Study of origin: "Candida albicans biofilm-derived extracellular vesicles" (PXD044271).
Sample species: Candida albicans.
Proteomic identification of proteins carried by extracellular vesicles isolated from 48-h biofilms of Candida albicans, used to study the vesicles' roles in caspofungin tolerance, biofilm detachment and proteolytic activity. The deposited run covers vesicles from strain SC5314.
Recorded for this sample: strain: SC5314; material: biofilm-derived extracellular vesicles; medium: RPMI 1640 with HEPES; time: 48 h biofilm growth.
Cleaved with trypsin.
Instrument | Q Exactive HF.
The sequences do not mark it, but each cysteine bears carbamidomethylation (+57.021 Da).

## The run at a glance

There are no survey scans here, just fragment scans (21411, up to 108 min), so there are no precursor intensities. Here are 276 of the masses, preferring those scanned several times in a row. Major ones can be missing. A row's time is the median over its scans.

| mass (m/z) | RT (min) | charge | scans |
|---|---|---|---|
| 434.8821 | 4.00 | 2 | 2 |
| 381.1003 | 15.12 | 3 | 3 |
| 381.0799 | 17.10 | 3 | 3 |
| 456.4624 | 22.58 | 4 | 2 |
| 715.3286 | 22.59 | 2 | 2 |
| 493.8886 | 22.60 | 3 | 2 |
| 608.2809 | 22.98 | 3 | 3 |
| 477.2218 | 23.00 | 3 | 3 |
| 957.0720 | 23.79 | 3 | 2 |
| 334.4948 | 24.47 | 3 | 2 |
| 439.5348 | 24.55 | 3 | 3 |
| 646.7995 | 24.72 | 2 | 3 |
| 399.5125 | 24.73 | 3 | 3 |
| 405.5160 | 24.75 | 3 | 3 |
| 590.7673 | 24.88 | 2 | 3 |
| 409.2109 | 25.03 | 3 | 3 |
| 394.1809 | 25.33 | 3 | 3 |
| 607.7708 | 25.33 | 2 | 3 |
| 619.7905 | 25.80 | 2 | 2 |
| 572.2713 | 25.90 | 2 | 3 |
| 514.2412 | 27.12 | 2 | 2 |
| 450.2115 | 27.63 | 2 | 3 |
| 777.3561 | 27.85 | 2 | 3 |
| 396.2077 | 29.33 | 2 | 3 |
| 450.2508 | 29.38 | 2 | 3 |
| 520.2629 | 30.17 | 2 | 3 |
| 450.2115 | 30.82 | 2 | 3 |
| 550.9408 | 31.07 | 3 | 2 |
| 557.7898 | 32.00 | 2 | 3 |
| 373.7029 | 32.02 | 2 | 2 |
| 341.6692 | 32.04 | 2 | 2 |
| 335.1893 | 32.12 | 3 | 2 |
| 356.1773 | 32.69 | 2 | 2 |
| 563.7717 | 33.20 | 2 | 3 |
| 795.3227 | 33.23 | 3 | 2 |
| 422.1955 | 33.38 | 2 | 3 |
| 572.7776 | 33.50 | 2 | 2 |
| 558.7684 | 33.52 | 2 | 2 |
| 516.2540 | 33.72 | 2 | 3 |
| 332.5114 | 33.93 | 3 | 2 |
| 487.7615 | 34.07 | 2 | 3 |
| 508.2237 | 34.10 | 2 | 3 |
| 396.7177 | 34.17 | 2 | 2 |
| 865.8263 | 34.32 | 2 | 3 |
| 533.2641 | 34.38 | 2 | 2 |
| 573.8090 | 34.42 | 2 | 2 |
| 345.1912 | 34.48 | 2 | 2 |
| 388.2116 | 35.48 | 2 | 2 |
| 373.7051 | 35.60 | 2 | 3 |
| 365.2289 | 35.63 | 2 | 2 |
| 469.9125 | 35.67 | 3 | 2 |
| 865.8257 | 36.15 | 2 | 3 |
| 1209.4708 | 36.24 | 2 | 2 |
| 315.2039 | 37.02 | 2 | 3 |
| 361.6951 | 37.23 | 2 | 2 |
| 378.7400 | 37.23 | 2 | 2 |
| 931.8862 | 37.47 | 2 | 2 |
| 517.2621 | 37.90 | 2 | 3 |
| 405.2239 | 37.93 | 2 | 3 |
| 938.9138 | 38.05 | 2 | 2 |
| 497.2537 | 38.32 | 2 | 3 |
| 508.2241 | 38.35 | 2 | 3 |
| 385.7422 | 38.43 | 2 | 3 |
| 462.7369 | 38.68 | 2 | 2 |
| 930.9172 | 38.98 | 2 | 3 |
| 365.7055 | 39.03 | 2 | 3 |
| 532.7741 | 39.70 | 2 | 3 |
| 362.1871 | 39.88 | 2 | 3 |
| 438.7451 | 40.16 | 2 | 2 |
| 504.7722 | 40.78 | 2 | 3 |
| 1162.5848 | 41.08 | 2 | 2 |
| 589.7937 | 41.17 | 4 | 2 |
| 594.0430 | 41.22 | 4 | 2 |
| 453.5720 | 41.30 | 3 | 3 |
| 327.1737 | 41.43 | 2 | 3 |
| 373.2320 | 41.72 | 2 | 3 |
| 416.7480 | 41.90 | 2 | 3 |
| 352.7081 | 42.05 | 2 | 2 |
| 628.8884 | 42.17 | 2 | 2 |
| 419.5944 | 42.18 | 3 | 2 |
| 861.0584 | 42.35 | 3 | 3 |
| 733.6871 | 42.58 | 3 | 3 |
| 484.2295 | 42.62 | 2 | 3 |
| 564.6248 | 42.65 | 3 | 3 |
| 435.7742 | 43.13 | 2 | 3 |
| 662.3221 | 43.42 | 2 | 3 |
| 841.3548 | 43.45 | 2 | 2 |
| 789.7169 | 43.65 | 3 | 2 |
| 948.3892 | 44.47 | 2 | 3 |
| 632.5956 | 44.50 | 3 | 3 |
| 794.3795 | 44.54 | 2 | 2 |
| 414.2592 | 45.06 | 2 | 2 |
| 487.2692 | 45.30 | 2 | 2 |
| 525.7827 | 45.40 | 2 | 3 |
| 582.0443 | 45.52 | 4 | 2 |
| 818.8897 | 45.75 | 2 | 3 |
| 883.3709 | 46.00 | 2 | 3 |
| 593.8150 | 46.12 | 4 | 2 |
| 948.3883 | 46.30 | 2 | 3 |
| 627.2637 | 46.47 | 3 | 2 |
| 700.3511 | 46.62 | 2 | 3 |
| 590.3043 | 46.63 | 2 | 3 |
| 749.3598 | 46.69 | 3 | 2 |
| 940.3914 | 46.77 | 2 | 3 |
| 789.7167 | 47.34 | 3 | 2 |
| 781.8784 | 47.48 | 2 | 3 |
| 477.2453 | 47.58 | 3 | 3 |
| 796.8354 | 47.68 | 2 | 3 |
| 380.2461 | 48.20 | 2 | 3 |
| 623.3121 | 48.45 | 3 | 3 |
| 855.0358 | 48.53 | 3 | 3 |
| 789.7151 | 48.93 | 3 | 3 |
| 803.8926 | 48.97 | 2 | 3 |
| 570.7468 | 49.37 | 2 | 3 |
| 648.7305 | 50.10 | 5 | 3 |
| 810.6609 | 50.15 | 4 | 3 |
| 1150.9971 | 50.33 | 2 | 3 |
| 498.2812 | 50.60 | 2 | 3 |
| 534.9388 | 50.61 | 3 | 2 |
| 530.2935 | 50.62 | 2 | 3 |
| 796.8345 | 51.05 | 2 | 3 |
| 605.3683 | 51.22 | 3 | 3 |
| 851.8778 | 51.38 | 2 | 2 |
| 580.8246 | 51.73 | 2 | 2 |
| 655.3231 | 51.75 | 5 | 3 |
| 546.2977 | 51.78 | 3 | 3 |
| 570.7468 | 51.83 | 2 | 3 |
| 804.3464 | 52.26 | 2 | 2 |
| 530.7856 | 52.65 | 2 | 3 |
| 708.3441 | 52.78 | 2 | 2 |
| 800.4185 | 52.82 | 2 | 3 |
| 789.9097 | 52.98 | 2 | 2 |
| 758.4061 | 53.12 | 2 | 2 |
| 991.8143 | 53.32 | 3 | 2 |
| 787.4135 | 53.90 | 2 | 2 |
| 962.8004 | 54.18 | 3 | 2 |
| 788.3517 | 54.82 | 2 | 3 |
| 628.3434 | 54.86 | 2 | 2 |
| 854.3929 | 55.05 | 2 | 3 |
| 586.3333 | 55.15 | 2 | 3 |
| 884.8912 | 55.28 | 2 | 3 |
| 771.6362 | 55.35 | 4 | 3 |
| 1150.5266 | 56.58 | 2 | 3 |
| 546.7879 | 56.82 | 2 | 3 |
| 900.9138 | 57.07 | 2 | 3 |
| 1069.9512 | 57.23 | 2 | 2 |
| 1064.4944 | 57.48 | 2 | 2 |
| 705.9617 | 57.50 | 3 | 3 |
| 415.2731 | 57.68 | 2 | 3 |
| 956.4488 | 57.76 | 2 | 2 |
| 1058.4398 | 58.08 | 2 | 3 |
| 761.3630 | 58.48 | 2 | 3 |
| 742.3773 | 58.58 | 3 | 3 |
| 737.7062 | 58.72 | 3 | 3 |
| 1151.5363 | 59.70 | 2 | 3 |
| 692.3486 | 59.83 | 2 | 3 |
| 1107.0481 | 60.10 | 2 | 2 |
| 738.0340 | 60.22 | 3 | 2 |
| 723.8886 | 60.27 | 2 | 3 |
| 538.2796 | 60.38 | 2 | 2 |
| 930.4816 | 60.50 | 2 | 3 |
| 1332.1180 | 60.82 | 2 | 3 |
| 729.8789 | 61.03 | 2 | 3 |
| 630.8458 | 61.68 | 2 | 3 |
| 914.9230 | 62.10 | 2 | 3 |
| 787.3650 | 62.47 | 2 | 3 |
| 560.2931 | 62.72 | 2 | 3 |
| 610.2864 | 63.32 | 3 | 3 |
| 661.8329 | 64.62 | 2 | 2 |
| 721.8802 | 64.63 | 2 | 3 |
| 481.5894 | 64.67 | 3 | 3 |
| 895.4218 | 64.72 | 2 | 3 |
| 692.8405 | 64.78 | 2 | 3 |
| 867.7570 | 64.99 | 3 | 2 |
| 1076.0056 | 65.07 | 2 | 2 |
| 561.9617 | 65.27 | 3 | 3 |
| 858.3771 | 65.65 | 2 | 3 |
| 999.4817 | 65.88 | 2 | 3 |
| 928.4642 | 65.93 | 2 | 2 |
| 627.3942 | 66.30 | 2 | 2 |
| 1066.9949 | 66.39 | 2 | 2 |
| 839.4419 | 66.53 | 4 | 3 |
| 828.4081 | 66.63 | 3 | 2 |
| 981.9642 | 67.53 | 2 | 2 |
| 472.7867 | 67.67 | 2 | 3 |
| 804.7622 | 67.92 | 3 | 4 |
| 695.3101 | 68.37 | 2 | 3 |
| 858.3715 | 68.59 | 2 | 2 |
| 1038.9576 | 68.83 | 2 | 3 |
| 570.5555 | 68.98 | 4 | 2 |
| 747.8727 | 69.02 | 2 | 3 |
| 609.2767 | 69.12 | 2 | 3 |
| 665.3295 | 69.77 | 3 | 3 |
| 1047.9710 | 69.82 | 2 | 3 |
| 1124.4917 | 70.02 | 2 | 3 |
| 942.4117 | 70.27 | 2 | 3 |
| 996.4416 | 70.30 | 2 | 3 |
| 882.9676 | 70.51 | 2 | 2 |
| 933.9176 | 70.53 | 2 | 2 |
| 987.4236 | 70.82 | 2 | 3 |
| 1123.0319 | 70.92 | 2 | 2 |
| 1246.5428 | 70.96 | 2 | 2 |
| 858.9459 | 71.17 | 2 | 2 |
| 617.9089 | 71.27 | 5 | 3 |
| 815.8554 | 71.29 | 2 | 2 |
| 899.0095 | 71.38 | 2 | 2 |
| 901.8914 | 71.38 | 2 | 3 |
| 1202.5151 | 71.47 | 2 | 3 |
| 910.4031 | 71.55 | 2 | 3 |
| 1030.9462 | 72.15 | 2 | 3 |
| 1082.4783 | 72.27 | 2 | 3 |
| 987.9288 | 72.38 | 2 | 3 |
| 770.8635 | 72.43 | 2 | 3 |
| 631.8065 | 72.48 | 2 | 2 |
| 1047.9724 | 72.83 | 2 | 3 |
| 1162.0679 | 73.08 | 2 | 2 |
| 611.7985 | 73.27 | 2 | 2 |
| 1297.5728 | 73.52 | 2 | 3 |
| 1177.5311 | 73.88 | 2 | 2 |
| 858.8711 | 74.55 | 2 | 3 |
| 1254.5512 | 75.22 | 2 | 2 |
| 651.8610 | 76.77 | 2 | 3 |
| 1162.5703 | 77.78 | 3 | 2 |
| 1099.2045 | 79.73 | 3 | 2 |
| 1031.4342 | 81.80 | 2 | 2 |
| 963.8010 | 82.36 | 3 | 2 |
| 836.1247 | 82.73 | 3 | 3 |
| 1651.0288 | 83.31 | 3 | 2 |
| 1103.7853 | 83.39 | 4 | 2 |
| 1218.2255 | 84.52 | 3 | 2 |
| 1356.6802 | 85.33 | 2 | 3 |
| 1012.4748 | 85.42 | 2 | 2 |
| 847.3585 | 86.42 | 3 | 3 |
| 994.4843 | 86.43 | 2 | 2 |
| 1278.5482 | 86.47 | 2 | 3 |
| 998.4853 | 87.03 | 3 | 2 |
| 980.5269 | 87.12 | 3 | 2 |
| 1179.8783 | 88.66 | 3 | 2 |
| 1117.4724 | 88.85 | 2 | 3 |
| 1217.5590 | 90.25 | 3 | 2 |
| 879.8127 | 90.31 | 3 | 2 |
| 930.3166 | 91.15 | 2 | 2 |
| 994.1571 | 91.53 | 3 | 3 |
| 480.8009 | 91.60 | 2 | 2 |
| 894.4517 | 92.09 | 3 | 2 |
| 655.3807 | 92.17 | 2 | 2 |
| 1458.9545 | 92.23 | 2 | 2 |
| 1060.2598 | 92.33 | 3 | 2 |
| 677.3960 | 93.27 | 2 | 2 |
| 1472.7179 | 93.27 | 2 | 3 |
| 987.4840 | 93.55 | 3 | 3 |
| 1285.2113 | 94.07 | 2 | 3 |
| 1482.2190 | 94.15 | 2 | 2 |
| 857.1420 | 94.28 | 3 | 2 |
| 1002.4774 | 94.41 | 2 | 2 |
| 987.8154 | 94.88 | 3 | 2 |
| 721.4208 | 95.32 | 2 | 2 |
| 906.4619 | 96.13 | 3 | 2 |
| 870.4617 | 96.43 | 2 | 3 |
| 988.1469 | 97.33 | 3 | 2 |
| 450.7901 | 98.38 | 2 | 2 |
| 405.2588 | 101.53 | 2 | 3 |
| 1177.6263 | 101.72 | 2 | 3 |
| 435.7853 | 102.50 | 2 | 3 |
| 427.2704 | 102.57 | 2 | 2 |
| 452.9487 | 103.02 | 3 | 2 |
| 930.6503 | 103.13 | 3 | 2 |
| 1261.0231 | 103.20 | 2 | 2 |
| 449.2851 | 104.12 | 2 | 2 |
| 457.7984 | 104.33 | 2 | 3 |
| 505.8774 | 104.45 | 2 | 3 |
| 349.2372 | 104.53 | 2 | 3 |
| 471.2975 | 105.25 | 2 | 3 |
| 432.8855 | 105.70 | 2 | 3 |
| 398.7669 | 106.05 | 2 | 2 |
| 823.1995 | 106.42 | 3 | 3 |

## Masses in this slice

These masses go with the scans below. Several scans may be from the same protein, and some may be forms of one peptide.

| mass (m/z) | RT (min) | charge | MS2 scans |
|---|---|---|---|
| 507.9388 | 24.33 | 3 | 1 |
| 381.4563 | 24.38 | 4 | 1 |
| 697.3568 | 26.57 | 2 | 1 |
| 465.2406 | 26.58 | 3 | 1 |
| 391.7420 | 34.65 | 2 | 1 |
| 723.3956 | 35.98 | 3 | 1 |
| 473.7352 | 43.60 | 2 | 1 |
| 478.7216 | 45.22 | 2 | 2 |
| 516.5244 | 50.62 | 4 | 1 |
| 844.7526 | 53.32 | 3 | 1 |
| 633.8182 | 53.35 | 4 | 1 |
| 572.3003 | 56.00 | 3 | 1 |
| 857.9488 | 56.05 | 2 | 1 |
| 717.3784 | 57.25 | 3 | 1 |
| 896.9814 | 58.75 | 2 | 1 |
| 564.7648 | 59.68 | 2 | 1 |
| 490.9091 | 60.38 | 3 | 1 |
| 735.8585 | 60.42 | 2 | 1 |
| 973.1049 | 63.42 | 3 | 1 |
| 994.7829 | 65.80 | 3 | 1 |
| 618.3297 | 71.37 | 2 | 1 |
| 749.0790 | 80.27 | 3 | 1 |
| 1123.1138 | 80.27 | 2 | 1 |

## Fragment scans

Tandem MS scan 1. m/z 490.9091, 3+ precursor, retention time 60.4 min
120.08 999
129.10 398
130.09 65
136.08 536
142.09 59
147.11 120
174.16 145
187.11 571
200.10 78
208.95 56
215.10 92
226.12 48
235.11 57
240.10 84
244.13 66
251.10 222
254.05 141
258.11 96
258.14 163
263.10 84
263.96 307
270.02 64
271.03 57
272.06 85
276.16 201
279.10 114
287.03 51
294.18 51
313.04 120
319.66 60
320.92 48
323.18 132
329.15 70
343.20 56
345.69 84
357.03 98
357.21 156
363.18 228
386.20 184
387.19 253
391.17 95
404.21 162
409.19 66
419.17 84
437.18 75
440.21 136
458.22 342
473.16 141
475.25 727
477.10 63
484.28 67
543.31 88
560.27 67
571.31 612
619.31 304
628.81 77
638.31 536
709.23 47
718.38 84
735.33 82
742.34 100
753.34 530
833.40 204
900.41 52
Ion assignments: 120.08: imm F | 129.10: y1-18 | 130.09: y1-17 | 136.08: imm Y | 147.11: y1 | 187.11: a2 | 200.10: internal AQ | 215.10: b2 | 235.11: internal YA | 240.10: internal QE-18 | 244.13: internal KD | 251.10: internal DY-28 | 258.11: internal QE | 258.14: y2-18 | 263.10: internal FD | 276.16: y2 | 279.10: internal DY | 319.66: y5^2 | 329.15: internal AQE | 343.20: b3 | 357.21: internal KDL | 386.20: y3-18 | 387.19: y3-17 | 404.21: y3 | 440.21: b4-18 | 458.22: b4 | 475.25: y4 | 543.31: a5 | 571.31: b5 | 628.81: y10^2 | 638.31: y5 | 718.38: b6 | 735.33: y6-18 | 753.34: y6 | 833.40: b7 | 900.41: y7
Peptide: DVKDLFDYAQEK (99%)
Source protein: Fructose-bisphosphate aldolase (FBA1, Q9URB4)

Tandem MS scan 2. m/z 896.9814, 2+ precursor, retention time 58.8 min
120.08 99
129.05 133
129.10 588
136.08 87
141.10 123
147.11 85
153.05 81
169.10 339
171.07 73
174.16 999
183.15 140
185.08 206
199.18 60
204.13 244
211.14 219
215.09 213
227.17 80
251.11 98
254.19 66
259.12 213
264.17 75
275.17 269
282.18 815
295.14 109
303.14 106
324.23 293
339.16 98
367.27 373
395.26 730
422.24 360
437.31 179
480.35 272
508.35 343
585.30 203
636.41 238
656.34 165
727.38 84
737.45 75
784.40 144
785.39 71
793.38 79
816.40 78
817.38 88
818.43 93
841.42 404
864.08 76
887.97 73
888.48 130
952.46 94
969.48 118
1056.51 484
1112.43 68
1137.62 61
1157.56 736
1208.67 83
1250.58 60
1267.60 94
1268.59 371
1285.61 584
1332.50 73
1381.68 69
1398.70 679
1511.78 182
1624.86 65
Ion assignments: 120.08: imm F | 129.10: y1-18 | 136.08: imm Y | 141.10: a2 | 147.11: y1 | 169.10: b2 | 183.15: internal PI-28 | 199.18: internal II-28 | 204.13: y2 | 211.14: internal PI | 227.17: internal II | 254.19: a3 | 264.17: b3-18 | 275.17: y3 | 282.18: b3 | 324.23: internal PII | 367.27: a4 | 395.26: b4 | 422.24: y4 | 437.31: internal PIIL | 480.35: a5 | 508.35: b5 | 585.30: y5 | 636.41: b6 | 656.34: y6 | 727.38: y7 | 737.45: b7 | 784.40: y8 | 841.42: y9 | 887.97: parent-18^2 | 888.48: parent-18^2+i | 969.48: y10 | 1056.51: y11 | 1137.62: b12 | 1157.56: y12 | 1208.67: b13 | 1267.60: y13-18 | 1268.59: y13-17 | 1285.61: y13 | 1381.68: y14-17 | 1398.70: y14 | 1511.78: y15 | 1624.86: y16
Peptide: APIILQTSQGGAAYFAGK (99%)
Source protein: Fructose-bisphosphate aldolase (FBA1, Q9URB4)

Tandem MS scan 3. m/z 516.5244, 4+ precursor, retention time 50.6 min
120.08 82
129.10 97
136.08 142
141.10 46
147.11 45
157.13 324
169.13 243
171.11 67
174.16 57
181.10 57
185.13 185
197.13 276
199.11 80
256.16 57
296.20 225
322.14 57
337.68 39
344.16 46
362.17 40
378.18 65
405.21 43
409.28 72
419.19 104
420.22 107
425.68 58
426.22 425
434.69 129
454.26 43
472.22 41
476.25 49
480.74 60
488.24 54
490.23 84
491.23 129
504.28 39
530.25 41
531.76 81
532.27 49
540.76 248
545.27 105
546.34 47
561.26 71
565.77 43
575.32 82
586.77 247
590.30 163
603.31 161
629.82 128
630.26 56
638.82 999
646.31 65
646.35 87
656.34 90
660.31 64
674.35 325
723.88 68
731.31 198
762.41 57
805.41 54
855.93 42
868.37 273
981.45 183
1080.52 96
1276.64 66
Ion assignments: 129.10: y1-18 | 136.08: imm Y | 147.11: y1 | 157.13: a2 | 169.13: internal PV-28 | 171.11: internal GI | 181.10: internal PT-18 | 185.13: b2 | 197.13: internal PV | 199.11: internal PT | 256.16: b3 | 296.20: internal PVV | 322.14: internal TYG | 344.16: internal PTY-18 | 362.17: internal PTY | 378.18: y3 | 409.28: internal IPVV | 419.19: internal PTYG | 425.68: y7-18^2 | 426.22: y11^3 | 434.69: y7^2 | 454.26: b5 | 491.23: y8^2 | 531.76: y9-18^2 | 532.27: internal PTYGI | 540.76: y9^2 | 546.34: internal PVVLH | 590.30: y10^2 | 603.31: y16^3 | 629.82: y11-18^2 | 630.26: y5 | 638.82: y11^2 | 646.35: a7 | 656.34: b7-18 | 674.35: b7 | 723.88: y13^2 | 731.31: y6 | 805.41: y14^2 | 855.93: y15^2 | 868.37: y7 | 981.45: y8 | 1080.52: y9 | 1276.64: y11
Peptide: AIAPTYGIPVVLHTDHCAK (99%)
Source protein: Fructose-bisphosphate aldolase (FBA1, Q9URB4)

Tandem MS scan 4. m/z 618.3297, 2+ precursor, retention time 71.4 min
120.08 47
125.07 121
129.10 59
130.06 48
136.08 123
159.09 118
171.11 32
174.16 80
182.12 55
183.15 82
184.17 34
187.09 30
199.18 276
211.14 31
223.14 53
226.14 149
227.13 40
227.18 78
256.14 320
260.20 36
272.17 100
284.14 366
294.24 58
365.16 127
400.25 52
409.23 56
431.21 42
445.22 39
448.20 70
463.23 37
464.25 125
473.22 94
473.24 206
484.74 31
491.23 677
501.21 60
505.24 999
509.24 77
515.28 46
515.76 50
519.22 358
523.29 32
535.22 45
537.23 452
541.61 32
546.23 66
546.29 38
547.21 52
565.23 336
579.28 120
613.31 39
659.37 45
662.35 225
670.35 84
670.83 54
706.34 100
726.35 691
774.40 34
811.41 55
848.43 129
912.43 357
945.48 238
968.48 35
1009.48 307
Ion assignments: 120.08: imm F | 129.10: y1-18 | 159.09: imm W | 199.18: a2 | 227.18: b2 | 260.20: y2 | 400.25: y4-64 | 431.21: internal PWF | 448.20: y7-17^2 | 464.25: y4 | 473.24: y8-64^2 | 505.24: y8^2 | 515.28: y5-64 | 546.23: internal PWFD | 579.28: y5 | 662.35: y6-64 | 726.35: y6 | 811.41: b7-18 | 848.43: y7-64 | 912.43: y7 | 945.48: y8-64 | 1009.48: y8
Peptide: LLPWFDGM[+15.9949]LK (99%)
Source protein: Fructose-bisphosphate aldolase (FBA1, Q9URB4)

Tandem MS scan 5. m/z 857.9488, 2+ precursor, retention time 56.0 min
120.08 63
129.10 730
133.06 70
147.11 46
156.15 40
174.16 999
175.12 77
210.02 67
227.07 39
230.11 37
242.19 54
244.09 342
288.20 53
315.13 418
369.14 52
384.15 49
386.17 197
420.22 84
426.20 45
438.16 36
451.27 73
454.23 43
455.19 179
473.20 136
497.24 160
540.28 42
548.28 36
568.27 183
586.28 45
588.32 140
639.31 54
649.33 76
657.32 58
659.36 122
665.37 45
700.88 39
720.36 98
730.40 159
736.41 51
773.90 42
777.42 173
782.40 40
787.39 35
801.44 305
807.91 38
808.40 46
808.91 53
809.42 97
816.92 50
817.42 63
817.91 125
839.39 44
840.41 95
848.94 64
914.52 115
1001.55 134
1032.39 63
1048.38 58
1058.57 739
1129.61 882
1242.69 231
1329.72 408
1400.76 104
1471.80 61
Ion assignments: 175.12: y1 | 227.07: b2-17 | 230.11: internal AAS | 244.09: b2 | 288.20: y2 | 315.13: b3 | 369.14: b4-17 | 386.17: b4 | 451.27: y3 | 455.19: b5-18 | 473.20: b5 | 568.27: b6-18 | 586.28: b6 | 588.32: y4 | 639.31: b7-18 | 657.32: b7 | 659.36: y5 | 665.37: y13^2 | 700.88: y14^2 | 730.40: y6 | 736.41: y15^2 | 801.44: y7 | 848.94: parent-18^2 | 914.52: y8 | 1001.55: y9 | 1058.57: y10 | 1129.61: y11 | 1242.69: y12 | 1329.72: y13 | 1400.76: y14 | 1471.80: y15
Peptide: DQAASIAGSIAAAHYIR (99%)
Source protein: Fructose-bisphosphate aldolase (FBA1, Q9URB4)

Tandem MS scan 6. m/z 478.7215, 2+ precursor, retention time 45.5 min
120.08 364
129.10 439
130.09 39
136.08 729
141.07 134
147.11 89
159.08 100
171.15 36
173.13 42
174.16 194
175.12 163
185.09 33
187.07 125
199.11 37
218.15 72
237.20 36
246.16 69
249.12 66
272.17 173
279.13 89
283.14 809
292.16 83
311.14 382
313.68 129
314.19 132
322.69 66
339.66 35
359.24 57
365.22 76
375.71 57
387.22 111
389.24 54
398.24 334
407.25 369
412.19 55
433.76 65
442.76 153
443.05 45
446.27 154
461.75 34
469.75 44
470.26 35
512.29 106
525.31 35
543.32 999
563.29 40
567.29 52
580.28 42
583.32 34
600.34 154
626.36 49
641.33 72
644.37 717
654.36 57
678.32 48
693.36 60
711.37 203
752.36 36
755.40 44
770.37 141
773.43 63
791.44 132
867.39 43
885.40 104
Ion assignments: 120.08: imm F | 129.10: y1-18 | 130.09: y1-17 | 147.11: y1 | 159.08: a2 | 187.07: b2 | 218.15: y2 | 365.22: y3 | 512.29: y4 | 641.33: y5 | 752.36: y6-18 | 770.37: y6 | 867.39: y7-18 | 885.40: y7
Peptide: ADEEFFAK (90%)
Source protein: Fructose-bisphosphate aldolase (FBA1, Q9URB4)

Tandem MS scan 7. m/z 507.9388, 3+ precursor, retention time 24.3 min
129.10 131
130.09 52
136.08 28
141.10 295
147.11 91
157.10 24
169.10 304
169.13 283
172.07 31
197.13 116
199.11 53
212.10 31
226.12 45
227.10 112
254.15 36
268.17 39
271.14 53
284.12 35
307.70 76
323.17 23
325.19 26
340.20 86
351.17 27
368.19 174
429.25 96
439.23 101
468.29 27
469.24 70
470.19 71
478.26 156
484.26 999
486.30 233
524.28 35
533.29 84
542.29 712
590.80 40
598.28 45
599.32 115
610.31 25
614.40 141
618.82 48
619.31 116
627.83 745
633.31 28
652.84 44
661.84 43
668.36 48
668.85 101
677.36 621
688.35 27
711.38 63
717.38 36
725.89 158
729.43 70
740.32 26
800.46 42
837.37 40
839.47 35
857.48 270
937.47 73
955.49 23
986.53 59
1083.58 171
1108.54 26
Ion assignments: 129.10: y1-18 | 130.09: y1-17 | 141.10: a2 | 147.11: y1 | 157.10: internal VG | 169.10: b2 | 169.13: internal PV-28 | 172.07: internal GN | 197.13: internal PV | 199.11: internal PE-28 | 212.10: internal NP | 227.10: internal PE | 254.15: internal PVG | 268.17: b3 | 271.14: internal VGN | 284.12: internal PEG | 307.70: y5^2 | 325.19: b4 | 340.20: internal KPN | 368.19: internal PVGN | 429.25: y8^2 | 439.23: b5 | 468.29: y4-18 | 470.19: internal PEGAD | 484.26: y14^3 | 486.30: y4 | 533.29: y10-18^2 | 542.29: y10^2 | 590.80: y11-17^2 | 598.28: internal PEGADK | 599.32: y11^2 | 614.40: y5 | 618.82: y12-18^2 | 619.31: y12-17^2 | 627.83: y12^2 | 668.36: y13-18^2 | 668.85: y13-17^2 | 677.36: y13^2 | 688.35: b14^2 | 717.38: y14-17^2 | 725.89: y14^2 | 729.43: y6 | 800.46: y7 | 839.47: y8-18 | 857.48: y8 | 986.53: y9 | 1083.58: y10
Peptide: APVGNPEGADKPNKK (99%)
Source protein: Fructose-bisphosphate aldolase (FBA1, Q9URB4)

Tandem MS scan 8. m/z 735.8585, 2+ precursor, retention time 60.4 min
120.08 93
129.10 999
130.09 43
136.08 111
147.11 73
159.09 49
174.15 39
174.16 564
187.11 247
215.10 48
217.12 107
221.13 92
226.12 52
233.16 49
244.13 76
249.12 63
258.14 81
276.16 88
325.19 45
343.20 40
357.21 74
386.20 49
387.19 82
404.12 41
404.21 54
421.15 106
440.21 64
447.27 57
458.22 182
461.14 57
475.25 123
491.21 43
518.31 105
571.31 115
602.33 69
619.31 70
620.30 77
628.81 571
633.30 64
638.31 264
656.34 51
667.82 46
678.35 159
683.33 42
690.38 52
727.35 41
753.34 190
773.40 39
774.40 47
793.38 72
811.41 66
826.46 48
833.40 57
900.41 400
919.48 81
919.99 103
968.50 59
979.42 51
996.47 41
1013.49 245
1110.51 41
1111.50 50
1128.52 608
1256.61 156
The same neutral mass as scan 1, at another charge and at about the same time. Recurring here: that scan's y1, y2, y3, y4, y5, y6, y7 and y10^2.
Ion assignments: 120.08: imm F | 129.10: y1-18 | 130.09: y1-17 | 136.08: imm Y | 147.11: y1 | 187.11: a2 | 215.10: b2 | 244.13: internal KD | 258.14: y2-18 | 276.16: y2 | 325.19: b3-18 | 343.20: b3 | 357.21: internal KDL | 386.20: y3-18 | 387.19: y3-17 | 404.21: y3 | 440.21: b4-18 | 458.22: b4 | 475.25: y4 | 491.21: internal DLFD | 571.31: b5 | 620.30: y5-18 | 628.81: y10^2 | 638.31: y5 | 678.35: y11^2 | 727.35: parent-17^2 | 753.34: y6 | 833.40: b7 | 900.41: y7 | 996.47: b8 | 1013.49: y8 | 1110.51: y9-18 | 1111.50: y9-17 | 1128.52: y9 | 1256.61: y10
Peptide: DVKDLFDYAQEK (99%)
Source protein: Fructose-bisphosphate aldolase (FBA1, Q9URB4)

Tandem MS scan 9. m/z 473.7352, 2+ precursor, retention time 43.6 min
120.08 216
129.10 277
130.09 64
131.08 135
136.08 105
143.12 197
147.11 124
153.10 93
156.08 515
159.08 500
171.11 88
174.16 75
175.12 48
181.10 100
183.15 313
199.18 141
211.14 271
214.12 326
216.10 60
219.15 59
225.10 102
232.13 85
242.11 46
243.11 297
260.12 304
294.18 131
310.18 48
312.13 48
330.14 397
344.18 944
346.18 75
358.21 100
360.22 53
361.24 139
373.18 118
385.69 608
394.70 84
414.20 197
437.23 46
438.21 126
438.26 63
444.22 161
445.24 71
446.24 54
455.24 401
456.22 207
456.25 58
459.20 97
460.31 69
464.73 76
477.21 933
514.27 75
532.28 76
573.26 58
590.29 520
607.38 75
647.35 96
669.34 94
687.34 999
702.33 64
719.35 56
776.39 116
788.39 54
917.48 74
Ion assignments: 120.08: imm F | 131.08: a2 | 156.08: y1 | 159.08: b2 | 183.15: internal PL-28 | 211.14: internal PL | 225.10: y2-18 | 232.13: a3 | 242.11: b3-18 | 243.11: y2 | 260.12: b3 | 312.13: y3-18 | 330.14: y3 | 344.18: y6^2 | 358.21: internal PLF | 385.69: y7-18^2 | 394.70: y7^2 | 414.20: y8-18^2 | 445.24: internal PLFS | 459.20: y4-18 | 464.73: parent-18^2 | 477.21: y4 | 532.28: internal PLFSS | 590.29: y5 | 669.34: y6-18 | 687.34: y6 | 788.39: y7
Peptide: TGTPLFSSH (99%)
Source protein: Fructose-bisphosphate aldolase (FBA1, Q9URB4)

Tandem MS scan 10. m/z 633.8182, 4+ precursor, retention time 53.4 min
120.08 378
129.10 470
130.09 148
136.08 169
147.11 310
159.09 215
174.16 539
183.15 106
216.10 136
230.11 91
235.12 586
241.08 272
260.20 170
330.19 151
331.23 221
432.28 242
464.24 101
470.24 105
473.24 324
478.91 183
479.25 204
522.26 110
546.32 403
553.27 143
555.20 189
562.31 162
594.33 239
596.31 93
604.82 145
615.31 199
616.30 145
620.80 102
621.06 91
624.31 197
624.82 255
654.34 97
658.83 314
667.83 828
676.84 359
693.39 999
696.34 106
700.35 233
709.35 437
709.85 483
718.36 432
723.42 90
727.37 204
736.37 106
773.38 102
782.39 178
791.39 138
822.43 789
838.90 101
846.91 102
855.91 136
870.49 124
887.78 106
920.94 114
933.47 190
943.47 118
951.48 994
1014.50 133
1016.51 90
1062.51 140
Ion assignments: 120.08: imm F | 129.10: y1-18 | 130.09: y1-17 | 136.08: imm Y | 147.11: y1 | 216.10: internal NT | 230.11: internal TQ | 235.12: b2 | 260.20: y2 | 330.19: b3-18 | 331.23: y3 | 432.28: y4 | 546.32: y5 | 604.82: b11^2 | 667.83: b13-18^2 | 676.84: b13^2 | 693.39: y6 | 718.36: b14-18^2 | 723.42: b6 | 727.37: b14^2 | 782.39: b15-18^2 | 791.39: b15^2 | 822.43: y7 | 846.91: b16-18^2 | 855.91: b16^2 | 870.49: b7 | 933.47: y8-18 | 951.48: y8 | 1062.51: y9-17
Peptide: HPLYLVFHGGSGSTQEEFNTAIK (99%)
Source protein: Fructose-bisphosphate aldolase (FBA1, Q9URB4)

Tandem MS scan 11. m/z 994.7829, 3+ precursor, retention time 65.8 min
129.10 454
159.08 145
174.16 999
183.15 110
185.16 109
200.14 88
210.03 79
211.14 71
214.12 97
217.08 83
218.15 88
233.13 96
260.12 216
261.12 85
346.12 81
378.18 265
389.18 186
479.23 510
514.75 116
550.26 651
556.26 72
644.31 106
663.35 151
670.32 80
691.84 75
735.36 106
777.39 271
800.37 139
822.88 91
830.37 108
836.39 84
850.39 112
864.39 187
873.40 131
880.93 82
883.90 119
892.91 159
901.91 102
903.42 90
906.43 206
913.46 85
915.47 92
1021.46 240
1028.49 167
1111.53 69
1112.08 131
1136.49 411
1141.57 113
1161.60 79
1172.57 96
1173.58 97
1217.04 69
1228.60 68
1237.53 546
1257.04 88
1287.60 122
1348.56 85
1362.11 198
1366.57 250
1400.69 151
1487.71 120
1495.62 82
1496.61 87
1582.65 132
Relative to scan 9, the neutral mass is about 2035.87 Da heavier. Shared peaks include that scan's b2 and b3. Moved by the same mass, divided by the ion's charge: that scan's y6^2 to 1362.11 (y24^2 here).
Ion assignments: 129.10: y1-18 | 159.08: b2 | 183.15: internal PL-28 | 200.14: y2-18 | 211.14: internal PL | 217.08: internal SE | 218.15: y2 | 260.12: b3 | 346.12: internal SEE | 378.18: y3 | 479.23: y4 | 550.26: y5 | 644.31: b12^2 | 663.35: y6 | 691.84: b13-18^2 | 735.36: b14-18^2 | 777.39: y7 | 873.40: b16^2 | 906.43: y8 | 1021.46: y9 | 1136.49: y10 | 1172.57: b11 | 1173.58: b11+i | 1217.04: b22^2 | 1237.53: y11 | 1257.04: y22^2 | 1287.60: b12 | 1348.56: y12-18 | 1362.11: y24^2 | 1366.57: y12 | 1400.69: b13 | 1487.71: b14 | 1495.62: y13 | 1496.61: y13+i | 1582.65: y14
Peptide: TGTPLFSSHMLDLSEETDDENIATCAK (99%)
Source protein: Fructose-bisphosphate aldolase (FBA1, Q9URB4)

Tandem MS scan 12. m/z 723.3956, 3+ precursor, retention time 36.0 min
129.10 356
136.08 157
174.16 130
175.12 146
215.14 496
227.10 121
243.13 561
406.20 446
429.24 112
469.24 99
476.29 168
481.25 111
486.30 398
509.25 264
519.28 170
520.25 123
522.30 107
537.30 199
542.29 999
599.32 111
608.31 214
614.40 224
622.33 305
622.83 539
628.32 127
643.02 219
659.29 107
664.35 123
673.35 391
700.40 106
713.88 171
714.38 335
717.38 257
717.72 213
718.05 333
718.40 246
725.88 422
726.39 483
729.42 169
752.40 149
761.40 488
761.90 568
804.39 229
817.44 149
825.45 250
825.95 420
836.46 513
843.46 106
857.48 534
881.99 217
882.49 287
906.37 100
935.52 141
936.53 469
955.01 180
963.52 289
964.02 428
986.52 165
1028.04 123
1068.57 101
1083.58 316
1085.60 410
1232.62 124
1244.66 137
Compared with scan 7, the neutral mass is about 646.37 Da heavier. Shared peaks include that scan's y6, y8, y8^2, y9, y10, y10^2, y11^2 and y14^2. Moved by the same mass: scan 7's b5 to 1085.60 (b10 here).
Ion assignments: 129.10: y1-18 | 136.08: imm Y | 215.14: a2 | 227.10: internal PE | 243.13: b2 | 406.20: b3 | 429.24: y8^2 | 476.29: internal YLKA | 486.30: y4 | 519.28: b4 | 542.29: y10^2 | 599.32: y11^2 | 614.40: y5 | 700.40: b6-18 | 717.38: y14-17^2 | 717.72: parent-17^3 | 718.05: parent-17^3+i | 718.40: b6 | 725.88: y14^2 | 726.39: y14^2+i | 729.42: y6 | 752.40: y15-18^2 | 761.40: y15^2 | 761.90: y15^2+i | 825.45: y16^2 | 825.95: y16^2+i | 857.48: y8 | 881.99: y17^2 | 882.49: y17^2+i | 955.01: y18-17^2 | 963.52: y18^2 | 964.02: y18^2+i | 986.52: y9 | 1028.04: y19^2 | 1068.57: b10-17 | 1083.58: y10 | 1085.60: b10
Peptide: IEYLKAPVGNPEGADKPNKK (99%)
Source protein: Fructose-bisphosphate aldolase (FBA1, Q9URB4)

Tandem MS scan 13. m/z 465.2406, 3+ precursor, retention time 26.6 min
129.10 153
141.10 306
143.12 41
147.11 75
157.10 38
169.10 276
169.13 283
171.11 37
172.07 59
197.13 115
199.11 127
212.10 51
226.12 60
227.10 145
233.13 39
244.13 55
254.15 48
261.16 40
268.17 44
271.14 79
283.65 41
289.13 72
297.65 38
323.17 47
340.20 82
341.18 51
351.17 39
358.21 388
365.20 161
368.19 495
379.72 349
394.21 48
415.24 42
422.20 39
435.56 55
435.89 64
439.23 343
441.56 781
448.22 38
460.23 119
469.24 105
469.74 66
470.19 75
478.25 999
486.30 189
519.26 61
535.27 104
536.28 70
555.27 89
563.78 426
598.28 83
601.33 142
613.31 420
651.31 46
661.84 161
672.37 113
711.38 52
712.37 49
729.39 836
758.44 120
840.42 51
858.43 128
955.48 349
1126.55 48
Against scan 7, this peptide measures about 128.09 Da lighter. Shared peaks include that scan's b2, b3, b5 and y1. Shifted by that mass: that scan's y4 to 358.21 (y3 here), y5 to 486.30 (y4 here), y6 to 601.33 (y5 here), y7 to 672.37 (y6 here), y8 to 729.39 (y7 here).
Ion assignments: 129.10: y1-18 | 141.10: a2 | 147.11: y1 | 157.10: internal VG | 169.10: b2 | 169.13: internal PV-28 | 172.07: internal GN | 197.13: internal PV | 199.11: internal PE-28 | 212.10: internal NP | 227.10: internal PE | 244.13: y2-17 | 254.15: internal PVG | 261.16: y2 | 268.17: b3 | 271.14: internal VGN | 340.20: y3-18 | 341.18: y3-17 | 358.21: y3 | 365.20: y7^2 | 368.19: internal PVGN | 422.20: b5-17 | 439.23: b5 | 441.56: y13^3 | 469.24: y9-18^2 | 469.74: y9-17^2 | 470.19: internal PEGAD | 478.25: y9^2 | 486.30: y4 | 519.26: b6-17 | 535.27: y10^2 | 536.28: b6 | 555.27: y11-17^2 | 563.78: y11^2 | 598.28: internal PEGADK | 601.33: y5 | 613.31: y12^2 | 661.84: y13^2 | 672.37: y6 | 711.38: y7-18 | 729.39: y7 | 840.42: y8-18 | 858.43: y8 | 955.48: y9 | 1126.55: y11
Peptide: APVGNPEGADKPNK (99%)
Source protein: Fructose-bisphosphate aldolase (FBA1, Q9URB4)

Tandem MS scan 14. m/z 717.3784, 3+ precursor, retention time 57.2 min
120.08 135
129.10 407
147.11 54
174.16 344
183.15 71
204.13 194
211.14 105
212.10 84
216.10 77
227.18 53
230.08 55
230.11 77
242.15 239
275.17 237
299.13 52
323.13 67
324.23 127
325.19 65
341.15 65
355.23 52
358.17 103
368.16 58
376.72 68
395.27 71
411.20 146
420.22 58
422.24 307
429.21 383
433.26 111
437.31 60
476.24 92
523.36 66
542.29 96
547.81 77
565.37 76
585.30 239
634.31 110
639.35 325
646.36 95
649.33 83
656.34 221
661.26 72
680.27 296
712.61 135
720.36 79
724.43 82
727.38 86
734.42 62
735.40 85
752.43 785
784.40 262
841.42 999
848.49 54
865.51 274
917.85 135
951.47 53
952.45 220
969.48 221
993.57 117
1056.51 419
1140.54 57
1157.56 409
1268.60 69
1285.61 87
Against scan 2, the neutral mass is about 357.17 Da heavier. Shared peaks include that scan's y6, y7, y8, y9, y10, y11, y12 and y13. Moved by the same mass: scan 2's b3 to 639.35 (b6 here), b4 to 752.43 (b7 here), b5 to 865.51 (b8 here), b6 to 993.57 (b9 here).
Ion assignments: 120.08: imm F | 129.10: y1-18 | 147.11: y1 | 183.15: internal PI-28 | 204.13: y2 | 211.14: internal PI | 212.10: internal QT-18 | 216.10: internal SQ | 227.18: internal II | 230.08: b2 | 230.11: internal QT | 242.15: internal LQ | 275.17: y3 | 324.23: internal PII | 341.15: b3-17 | 355.23: internal ILQ | 358.17: b3 | 376.72: b7^2 | 395.27: internal APII | 411.20: b4-18 | 422.24: y4 | 429.21: b4 | 433.26: b8^2 | 437.31: internal PIIL | 547.81: b10^2 | 565.37: internal PIILQ | 585.30: y5 | 634.31: y13-18^2 | 639.35: b6 | 646.36: b12-18^2 | 656.34: y6 | 724.43: a7 | 727.38: y7 | 734.42: b7-18 | 735.40: b7-17 | 752.43: b7 | 784.40: y8 | 841.42: y9 | 848.49: b8-17 | 865.51: b8 | 952.45: y10-17 | 969.48: y10 | 993.57: b9 | 1056.51: y11 | 1157.56: y12 | 1268.60: y13-17 | 1285.61: y13
Peptide: DNKAPIILQTSQGGAAYFAGK (99%)
Source protein: Fructose-bisphosphate aldolase (FBA1, Q9URB4)

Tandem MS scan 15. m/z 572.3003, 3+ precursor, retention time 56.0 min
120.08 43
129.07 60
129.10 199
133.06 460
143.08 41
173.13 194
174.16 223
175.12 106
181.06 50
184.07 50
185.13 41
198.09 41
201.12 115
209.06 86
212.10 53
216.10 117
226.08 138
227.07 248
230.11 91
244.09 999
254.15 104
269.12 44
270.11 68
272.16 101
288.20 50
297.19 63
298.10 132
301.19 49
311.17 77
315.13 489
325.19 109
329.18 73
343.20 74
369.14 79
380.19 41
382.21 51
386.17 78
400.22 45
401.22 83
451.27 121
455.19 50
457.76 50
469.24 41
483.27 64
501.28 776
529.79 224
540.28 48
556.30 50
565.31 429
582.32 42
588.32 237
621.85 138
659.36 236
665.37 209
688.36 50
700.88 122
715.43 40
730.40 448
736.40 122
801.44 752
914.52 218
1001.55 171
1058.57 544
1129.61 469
Same neutral mass as scan 5, in a different charge state and at about the same time. Recurring here: scan 5's y7, y8, y9, y10, y11, y13^2, y14^2 and y15^2.
Ion assignments: 129.07: internal AG | 143.08: internal AA | 173.13: internal SI-28 | 175.12: y1 | 185.13: internal IA | 201.12: internal SI | 212.10: internal AAS-18 | 216.10: a2 | 226.08: b2-18 | 227.07: b2-17 | 230.11: internal AAS | 244.09: b2 | 254.15: internal ASI-18 | 272.16: internal ASI | 288.20: y2 | 298.10: b3-17 | 315.13: b3 | 329.18: internal SIAG | 343.20: internal AASI | 369.14: b4-17 | 386.17: b4 | 401.22: y7^2 | 451.27: y3 | 455.19: b5-18 | 457.76: y8^2 | 501.28: y9^2 | 529.79: y10^2 | 556.30: y11-18^2 | 565.31: y11^2 | 588.32: y4 | 621.85: y12^2 | 659.36: y5 | 665.37: y13^2 | 700.88: y14^2 | 730.40: y6 | 736.40: y15^2 | 801.44: y7 | 914.52: y8 | 1001.55: y9 | 1058.57: y10 | 1129.61: y11
Peptide: DQAASIAGSIAAAHYIR (99%)
Source protein: Fructose-bisphosphate aldolase (FBA1, Q9URB4)

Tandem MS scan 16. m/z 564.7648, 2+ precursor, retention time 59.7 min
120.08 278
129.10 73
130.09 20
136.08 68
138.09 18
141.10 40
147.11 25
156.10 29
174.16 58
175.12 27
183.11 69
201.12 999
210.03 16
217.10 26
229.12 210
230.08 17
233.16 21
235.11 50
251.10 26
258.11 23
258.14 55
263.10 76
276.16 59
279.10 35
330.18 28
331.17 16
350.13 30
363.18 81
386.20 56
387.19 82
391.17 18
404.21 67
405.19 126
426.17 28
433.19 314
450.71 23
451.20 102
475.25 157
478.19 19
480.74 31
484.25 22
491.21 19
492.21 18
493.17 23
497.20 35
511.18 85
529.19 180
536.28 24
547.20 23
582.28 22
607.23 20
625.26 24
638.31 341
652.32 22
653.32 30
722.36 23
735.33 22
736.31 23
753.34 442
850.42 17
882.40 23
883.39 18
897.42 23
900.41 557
Compared with scan 8, this peptide measures about 342.19 Da lighter. The peaks in common include that scan's y1, y2, y3, y4, y5, y6 and y7. Moved by the same mass: that scan's b5 to 229.12 (b2 here), b7 to 491.21 (b4 here).
Ion assignments: 120.08: imm F | 129.10: y1-18 | 130.09: y1-17 | 136.08: imm Y | 147.11: y1 | 201.12: a2 | 229.12: b2 | 235.11: internal YA | 251.10: internal DY-28 | 258.11: internal QE | 258.14: y2-18 | 263.10: internal FD | 276.16: y2 | 279.10: internal DY | 350.13: internal DYA | 386.20: y3-18 | 387.19: y3-17 | 404.21: y3 | 426.17: internal FDY | 450.71: y7^2 | 475.25: y4 | 478.19: internal DYAQ | 491.21: b4 | 492.21: internal YAQE | 497.20: internal FDYA | 638.31: y5 | 735.33: y6-18 | 736.31: y6-17 | 753.34: y6 | 882.40: y7-18 | 883.39: y7-17 | 900.41: y7
Peptide: DLFDYAQEK (99%)
Source protein: Fructose-bisphosphate aldolase (FBA1, Q9URB4)

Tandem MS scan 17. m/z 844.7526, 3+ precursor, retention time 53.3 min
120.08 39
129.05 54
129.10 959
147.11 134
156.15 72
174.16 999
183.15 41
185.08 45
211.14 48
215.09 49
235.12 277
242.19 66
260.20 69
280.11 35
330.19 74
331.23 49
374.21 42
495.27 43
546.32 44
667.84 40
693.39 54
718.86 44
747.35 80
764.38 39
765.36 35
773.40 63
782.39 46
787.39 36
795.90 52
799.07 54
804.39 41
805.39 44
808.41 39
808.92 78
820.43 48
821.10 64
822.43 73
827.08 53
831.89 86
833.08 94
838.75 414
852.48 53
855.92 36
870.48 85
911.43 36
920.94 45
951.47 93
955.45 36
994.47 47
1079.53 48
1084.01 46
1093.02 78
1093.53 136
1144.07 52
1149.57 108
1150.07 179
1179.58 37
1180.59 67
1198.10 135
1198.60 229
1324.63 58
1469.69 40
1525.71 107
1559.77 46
The same neutral mass as scan 10, in a different charge state and at about the same time. The peaks in common include that scan's b16^2, y1, y2, y3, y5, y6, y7 and y8.
Ion assignments: 120.08: imm F | 129.10: y1-18 | 147.11: y1 | 235.12: b2 | 242.19: y2-18 | 260.20: y2 | 330.19: b3-18 | 331.23: y3 | 374.21: internal PLY | 495.27: b8-18^2 | 546.32: y5 | 667.84: b13-18^2 | 693.39: y6 | 782.39: b15-18^2 | 799.07: y22^3 | 822.43: y7 | 831.89: y16^2 | 838.75: parent-18^3 | 852.48: b7-18 | 855.92: b16^2 | 870.48: b7 | 911.43: b17-18^2 | 951.47: y8 | 1079.53: y9 | 1093.02: y20^2 | 1093.53: y20^2+i | 1149.57: y21^2 | 1150.07: y21^2+i | 1180.59: y10 | 1198.10: y22^2 | 1198.60: y22^2+i | 1324.63: y12 | 1525.71: y15
Peptide: HPLYLVFHGGSGSTQEEFNTAIK (99%)
Source protein: Fructose-bisphosphate aldolase (FBA1, Q9URB4)

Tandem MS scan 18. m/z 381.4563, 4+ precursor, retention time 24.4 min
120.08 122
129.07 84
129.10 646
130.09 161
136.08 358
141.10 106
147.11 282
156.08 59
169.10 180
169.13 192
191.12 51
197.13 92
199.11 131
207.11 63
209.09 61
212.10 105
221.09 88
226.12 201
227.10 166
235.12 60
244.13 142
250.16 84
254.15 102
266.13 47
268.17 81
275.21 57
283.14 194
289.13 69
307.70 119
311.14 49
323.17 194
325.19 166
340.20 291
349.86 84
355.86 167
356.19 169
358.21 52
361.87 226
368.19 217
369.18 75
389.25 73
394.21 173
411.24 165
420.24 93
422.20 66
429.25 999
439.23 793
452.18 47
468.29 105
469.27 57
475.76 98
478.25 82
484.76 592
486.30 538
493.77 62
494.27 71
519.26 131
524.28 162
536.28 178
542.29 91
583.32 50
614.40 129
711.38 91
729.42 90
Ion assignments: 129.07: internal GA | 129.10: y1-18 | 130.09: y1-17 | 141.10: a2 | 147.11: y1 | 169.10: b2 | 169.13: internal PV-28 | 197.13: internal PV | 199.11: internal PE-28 | 209.09: internal PE-18 | 212.10: internal NP | 227.10: internal PE | 244.13: internal DK | 250.16: b3-18 | 254.15: internal PVG | 268.17: b3 | 275.21: y2 | 307.70: y5^2 | 325.19: b4 | 340.20: internal KPN | 361.87: y10^3 | 368.19: internal PVGN | 389.25: y3 | 411.24: a5 | 420.24: y8-18^2 | 422.20: b5-17 | 429.25: y8^2 | 439.23: b5 | 468.29: y4-18 | 469.27: y4-17 | 484.76: y9-18^2 | 486.30: y4 | 493.77: y9^2 | 494.27: y9^2+i | 519.26: b6-17 | 536.28: b6 | 542.29: y10^2 | 614.40: y5 | 729.42: y6
Peptide: APVGNPEGADKPNKK picked at isotope +1 (99%)
Source protein: Fructose-bisphosphate aldolase (FBA1, Q9URB4)

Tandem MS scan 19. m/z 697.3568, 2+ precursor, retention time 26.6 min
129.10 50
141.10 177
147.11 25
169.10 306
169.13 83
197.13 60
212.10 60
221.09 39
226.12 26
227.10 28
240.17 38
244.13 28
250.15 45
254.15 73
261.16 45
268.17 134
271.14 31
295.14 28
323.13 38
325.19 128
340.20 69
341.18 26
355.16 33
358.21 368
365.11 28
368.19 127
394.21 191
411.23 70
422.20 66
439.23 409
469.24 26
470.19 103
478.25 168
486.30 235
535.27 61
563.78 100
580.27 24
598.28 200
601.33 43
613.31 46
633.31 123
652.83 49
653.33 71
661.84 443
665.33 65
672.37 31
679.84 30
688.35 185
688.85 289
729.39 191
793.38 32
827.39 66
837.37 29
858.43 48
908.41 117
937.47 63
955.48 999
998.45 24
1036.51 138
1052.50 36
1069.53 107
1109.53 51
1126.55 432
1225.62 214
Same neutral mass as scan 13, in a different charge state and at about the same time. Shared peaks include scan 13's y8, y9, y9^2, y10^2, y11, y11^2, y12^2 and y13^2.
Ion assignments: 129.10: y1-18 | 141.10: a2 | 147.11: y1 | 169.10: b2 | 169.13: internal PV-28 | 197.13: internal PV | 212.10: internal NP | 227.10: internal PE | 240.17: a3 | 244.13: y2-17 | 250.15: b3-18 | 254.15: internal PVG | 261.16: y2 | 268.17: b3 | 271.14: internal VGN | 325.19: b4 | 340.20: y3-18 | 341.18: y3-17 | 355.16: internal PEGA | 358.21: y3 | 368.19: internal PVGN | 411.23: a5 | 422.20: b5-17 | 439.23: b5 | 469.24: y9-18^2 | 470.19: internal PEGAD | 478.25: y9^2 | 486.30: y4 | 535.27: y10^2 | 563.78: y11^2 | 598.28: internal PEGADK | 601.33: y5 | 613.31: y12^2 | 652.83: y13-18^2 | 653.33: y13-17^2 | 661.84: y13^2 | 665.33: b7 | 672.37: y6 | 688.35: parent-18^2 | 688.85: parent-17^2 | 729.39: y7 | 793.38: b9 | 858.43: y8 | 908.41: b10 | 937.47: y9-18 | 955.48: y9 | 1036.51: b11 | 1052.50: y10-17 | 1069.53: y10 | 1109.53: y11-17 | 1126.55: y11 | 1225.62: y12
Peptide: APVGNPEGADKPNK (99%)
Source protein: Fructose-bisphosphate aldolase (FBA1, Q9URB4)

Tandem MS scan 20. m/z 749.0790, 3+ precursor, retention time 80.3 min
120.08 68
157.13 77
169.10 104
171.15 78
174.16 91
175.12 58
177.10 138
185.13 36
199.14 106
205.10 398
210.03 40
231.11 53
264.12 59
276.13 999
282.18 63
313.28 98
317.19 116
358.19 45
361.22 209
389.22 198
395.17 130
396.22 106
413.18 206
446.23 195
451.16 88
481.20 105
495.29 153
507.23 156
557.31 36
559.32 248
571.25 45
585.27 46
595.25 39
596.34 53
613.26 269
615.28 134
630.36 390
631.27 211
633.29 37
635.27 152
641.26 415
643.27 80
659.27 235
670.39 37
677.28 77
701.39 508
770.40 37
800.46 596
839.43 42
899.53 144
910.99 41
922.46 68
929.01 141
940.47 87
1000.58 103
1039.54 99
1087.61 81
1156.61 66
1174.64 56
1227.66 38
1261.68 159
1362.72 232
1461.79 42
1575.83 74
Ion assignments: 120.08: imm F | 157.13: internal AI-28 | 169.10: internal PA | 171.15: internal VV-28 | 175.12: y1 | 177.10: a2 | 185.13: internal AI | 199.14: internal VV | 205.10: b2 | 276.13: b3 | 282.18: internal AIP | 317.19: y3 | 361.22: a4 | 389.22: b4 | 396.22: internal PAIN | 446.23: y4 | 495.29: internal PAINV | 557.31: b6 | 559.32: y5 | 596.34: internal PAINVT | 630.36: y6 | 670.39: b7 | 701.39: y7 | 800.46: y8 | 899.53: y9 | 929.01: y19^2 | 1000.58: y10 | 1087.61: y11 | 1174.64: y12 | 1261.68: y13 | 1362.72: y14 | 1461.79: y15 | 1575.83: y16
Peptide: GFAIPAINVTSSSTVVAALEAAR (99%)
Source protein: Fructose-bisphosphate aldolase (FBA1, Q9URB4)

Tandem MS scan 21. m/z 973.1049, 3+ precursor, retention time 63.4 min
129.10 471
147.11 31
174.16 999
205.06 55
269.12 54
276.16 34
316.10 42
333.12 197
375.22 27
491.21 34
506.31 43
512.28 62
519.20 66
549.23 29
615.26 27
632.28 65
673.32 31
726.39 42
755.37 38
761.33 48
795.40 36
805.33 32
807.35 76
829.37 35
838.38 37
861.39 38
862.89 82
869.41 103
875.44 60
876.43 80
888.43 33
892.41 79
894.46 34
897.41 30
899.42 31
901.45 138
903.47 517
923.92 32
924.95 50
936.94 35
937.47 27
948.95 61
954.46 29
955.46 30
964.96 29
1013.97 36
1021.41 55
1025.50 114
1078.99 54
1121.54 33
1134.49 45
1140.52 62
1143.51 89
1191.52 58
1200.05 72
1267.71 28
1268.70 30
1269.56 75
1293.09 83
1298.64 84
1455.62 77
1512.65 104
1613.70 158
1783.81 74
Ion assignments: 129.10: y1-18 | 147.11: y1 | 205.06: b2 | 269.12: b3-64 | 276.16: y2 | 316.10: b3-17 | 333.12: b3 | 375.22: y3 | 491.21: a4 | 512.28: y4 | 519.20: b4 | 615.26: b5-17 | 632.28: b5 | 755.37: y6 | 761.33: b6 | 807.35: y15^2 | 869.41: y7 | 892.41: y17^2 | 948.95: y18^2 | 1021.41: b8 | 1025.50: y9 | 1078.99: y20^2 | 1134.49: b9 | 1140.52: y10 | 1143.51: y21^2 | 1191.52: b10 | 1200.05: y22^2 | 1269.56: y11 | 1293.09: y23^2 | 1455.62: y13 | 1512.65: y14 | 1613.70: y15 | 1783.81: y17
Peptide: M[+15.9949]GQWLEMEIGITGGEEDGVNNEHVEK (99%)
Source protein: Fructose-bisphosphate aldolase (FBA1, Q9URB4)

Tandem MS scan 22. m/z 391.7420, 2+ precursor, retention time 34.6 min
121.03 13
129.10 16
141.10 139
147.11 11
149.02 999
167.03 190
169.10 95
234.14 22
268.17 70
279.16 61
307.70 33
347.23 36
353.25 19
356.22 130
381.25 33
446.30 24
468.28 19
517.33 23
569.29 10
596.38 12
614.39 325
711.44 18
Ion assignments: 129.10: y1-18 | 141.10: a2 | 147.11: y1 | 169.10: b2 | 234.14: y2 | 268.17: internal PAV | 307.70: y6^2 | 347.23: y3 | 356.22: y7^2 | 381.25: internal PAVL | 446.30: y4 | 468.28: internal PAVLS | 517.33: y5 | 596.38: y6-18 | 614.39: y6 | 711.44: y7
Peptide: APPAVLSK (99%)
Source protein: Fructose-bisphosphate aldolase (FBA1, Q9URB4)

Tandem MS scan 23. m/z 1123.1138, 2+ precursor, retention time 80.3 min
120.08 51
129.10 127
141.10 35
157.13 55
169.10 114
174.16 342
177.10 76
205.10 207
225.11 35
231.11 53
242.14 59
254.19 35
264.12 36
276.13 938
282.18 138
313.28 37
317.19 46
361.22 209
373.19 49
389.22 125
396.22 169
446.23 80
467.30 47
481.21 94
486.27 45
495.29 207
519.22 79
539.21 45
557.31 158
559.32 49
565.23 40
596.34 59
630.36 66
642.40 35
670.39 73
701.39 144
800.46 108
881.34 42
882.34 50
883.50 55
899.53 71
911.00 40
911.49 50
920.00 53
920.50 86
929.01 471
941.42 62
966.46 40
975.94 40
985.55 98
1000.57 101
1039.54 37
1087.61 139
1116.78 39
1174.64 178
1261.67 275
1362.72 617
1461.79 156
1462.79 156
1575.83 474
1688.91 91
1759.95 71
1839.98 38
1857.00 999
The same neutral mass as scan 20, in a different charge state and at about the same time. The peaks in common include that scan's y10, y11, y12, y13, y14, y15, y16 and y19^2.
Ion assignments: 120.08: imm F | 141.10: internal PA-28 | 169.10: internal PA | 177.10: a2 | 205.10: b2 | 276.13: b3 | 282.18: internal AIP | 317.19: y3 | 361.22: a4 | 389.22: b4 | 396.22: internal PAIN | 446.23: y4 | 486.27: b5 | 495.29: internal PAINV | 557.31: b6 | 559.32: y5 | 596.34: internal PAINVT | 630.36: y6 | 642.40: a7 | 670.39: b7 | 701.39: y7 | 800.46: y8 | 883.50: b9 | 899.53: y9 | 920.00: y19-18^2 | 920.50: y19-17^2 | 929.01: y19^2 | 985.55: y20^2 | 1000.57: y10 | 1087.61: y11 | 1174.64: y12 | 1261.67: y13 | 1362.72: y14 | 1461.79: y15 | 1462.79: y15+i | 1575.83: y16 | 1688.91: y17 | 1759.95: y18 | 1839.98: y19-17 | 1857.00: y19
Peptide: GFAIPAINVTSSSTVVAALEAAR (99%)
Source protein: Fructose-bisphosphate aldolase (FBA1, Q9URB4)

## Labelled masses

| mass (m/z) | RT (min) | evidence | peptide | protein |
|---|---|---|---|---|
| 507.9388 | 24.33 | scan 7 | APVGNPEGADKPNKK | FBA1 |
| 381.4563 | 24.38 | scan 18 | APVGNPEGADKPNKK picked at isotope +1 | FBA1 |
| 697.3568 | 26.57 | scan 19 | APVGNPEGADKPNK | FBA1 |
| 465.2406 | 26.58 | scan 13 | APVGNPEGADKPNK | FBA1 |
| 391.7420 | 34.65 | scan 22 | APPAVLSK | FBA1 |
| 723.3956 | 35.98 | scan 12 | IEYLKAPVGNPEGADKPNKK | FBA1 |
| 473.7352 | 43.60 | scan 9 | TGTPLFSSH | FBA1 |
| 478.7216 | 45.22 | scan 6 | ADEEFFAK | FBA1 |
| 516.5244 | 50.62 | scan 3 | AIAPTYGIPVVLHTDHCAK | FBA1 |
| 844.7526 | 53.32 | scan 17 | HPLYLVFHGGSGSTQEEFNTAIK | FBA1 |
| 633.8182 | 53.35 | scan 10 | HPLYLVFHGGSGSTQEEFNTAIK | FBA1 |
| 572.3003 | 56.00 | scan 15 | DQAASIAGSIAAAHYIR | FBA1 |
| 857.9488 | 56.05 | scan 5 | DQAASIAGSIAAAHYIR | FBA1 |
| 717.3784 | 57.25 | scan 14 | DNKAPIILQTSQGGAAYFAGK | FBA1 |
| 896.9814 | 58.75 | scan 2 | APIILQTSQGGAAYFAGK | FBA1 |
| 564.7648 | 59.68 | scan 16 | DLFDYAQEK | FBA1 |
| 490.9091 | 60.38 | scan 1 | DVKDLFDYAQEK | FBA1 |
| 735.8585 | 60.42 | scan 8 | DVKDLFDYAQEK | FBA1 |
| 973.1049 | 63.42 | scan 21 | M[+15.9949]GQWLEMEIGITGGEEDGVNNEHVEK | FBA1 |
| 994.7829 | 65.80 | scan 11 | TGTPLFSSHMLDLSEETDDENIATCAK | FBA1 |
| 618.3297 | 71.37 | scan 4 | LLPWFDGM[+15.9949]LK | FBA1 |
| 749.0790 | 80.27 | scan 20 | GFAIPAINVTSSSTVVAALEAAR | FBA1 |
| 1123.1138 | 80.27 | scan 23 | GFAIPAINVTSSSTVVAALEAAR | FBA1 |

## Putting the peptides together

- Scans 1, 2, 3, 4, 5, 6, 7, 8, 9, 10, 11, 12, 13, 14, 15, 16, 17, 18, 19, 20, 21, 22 and 23: 17 peptides of Fructose-bisphosphate aldolase (FBA1, Q9URB4). These scans cover residues 2-9, 17-72, 78-113, 115-159, 167-192, 258-280 and 308-327 of its 359 residues.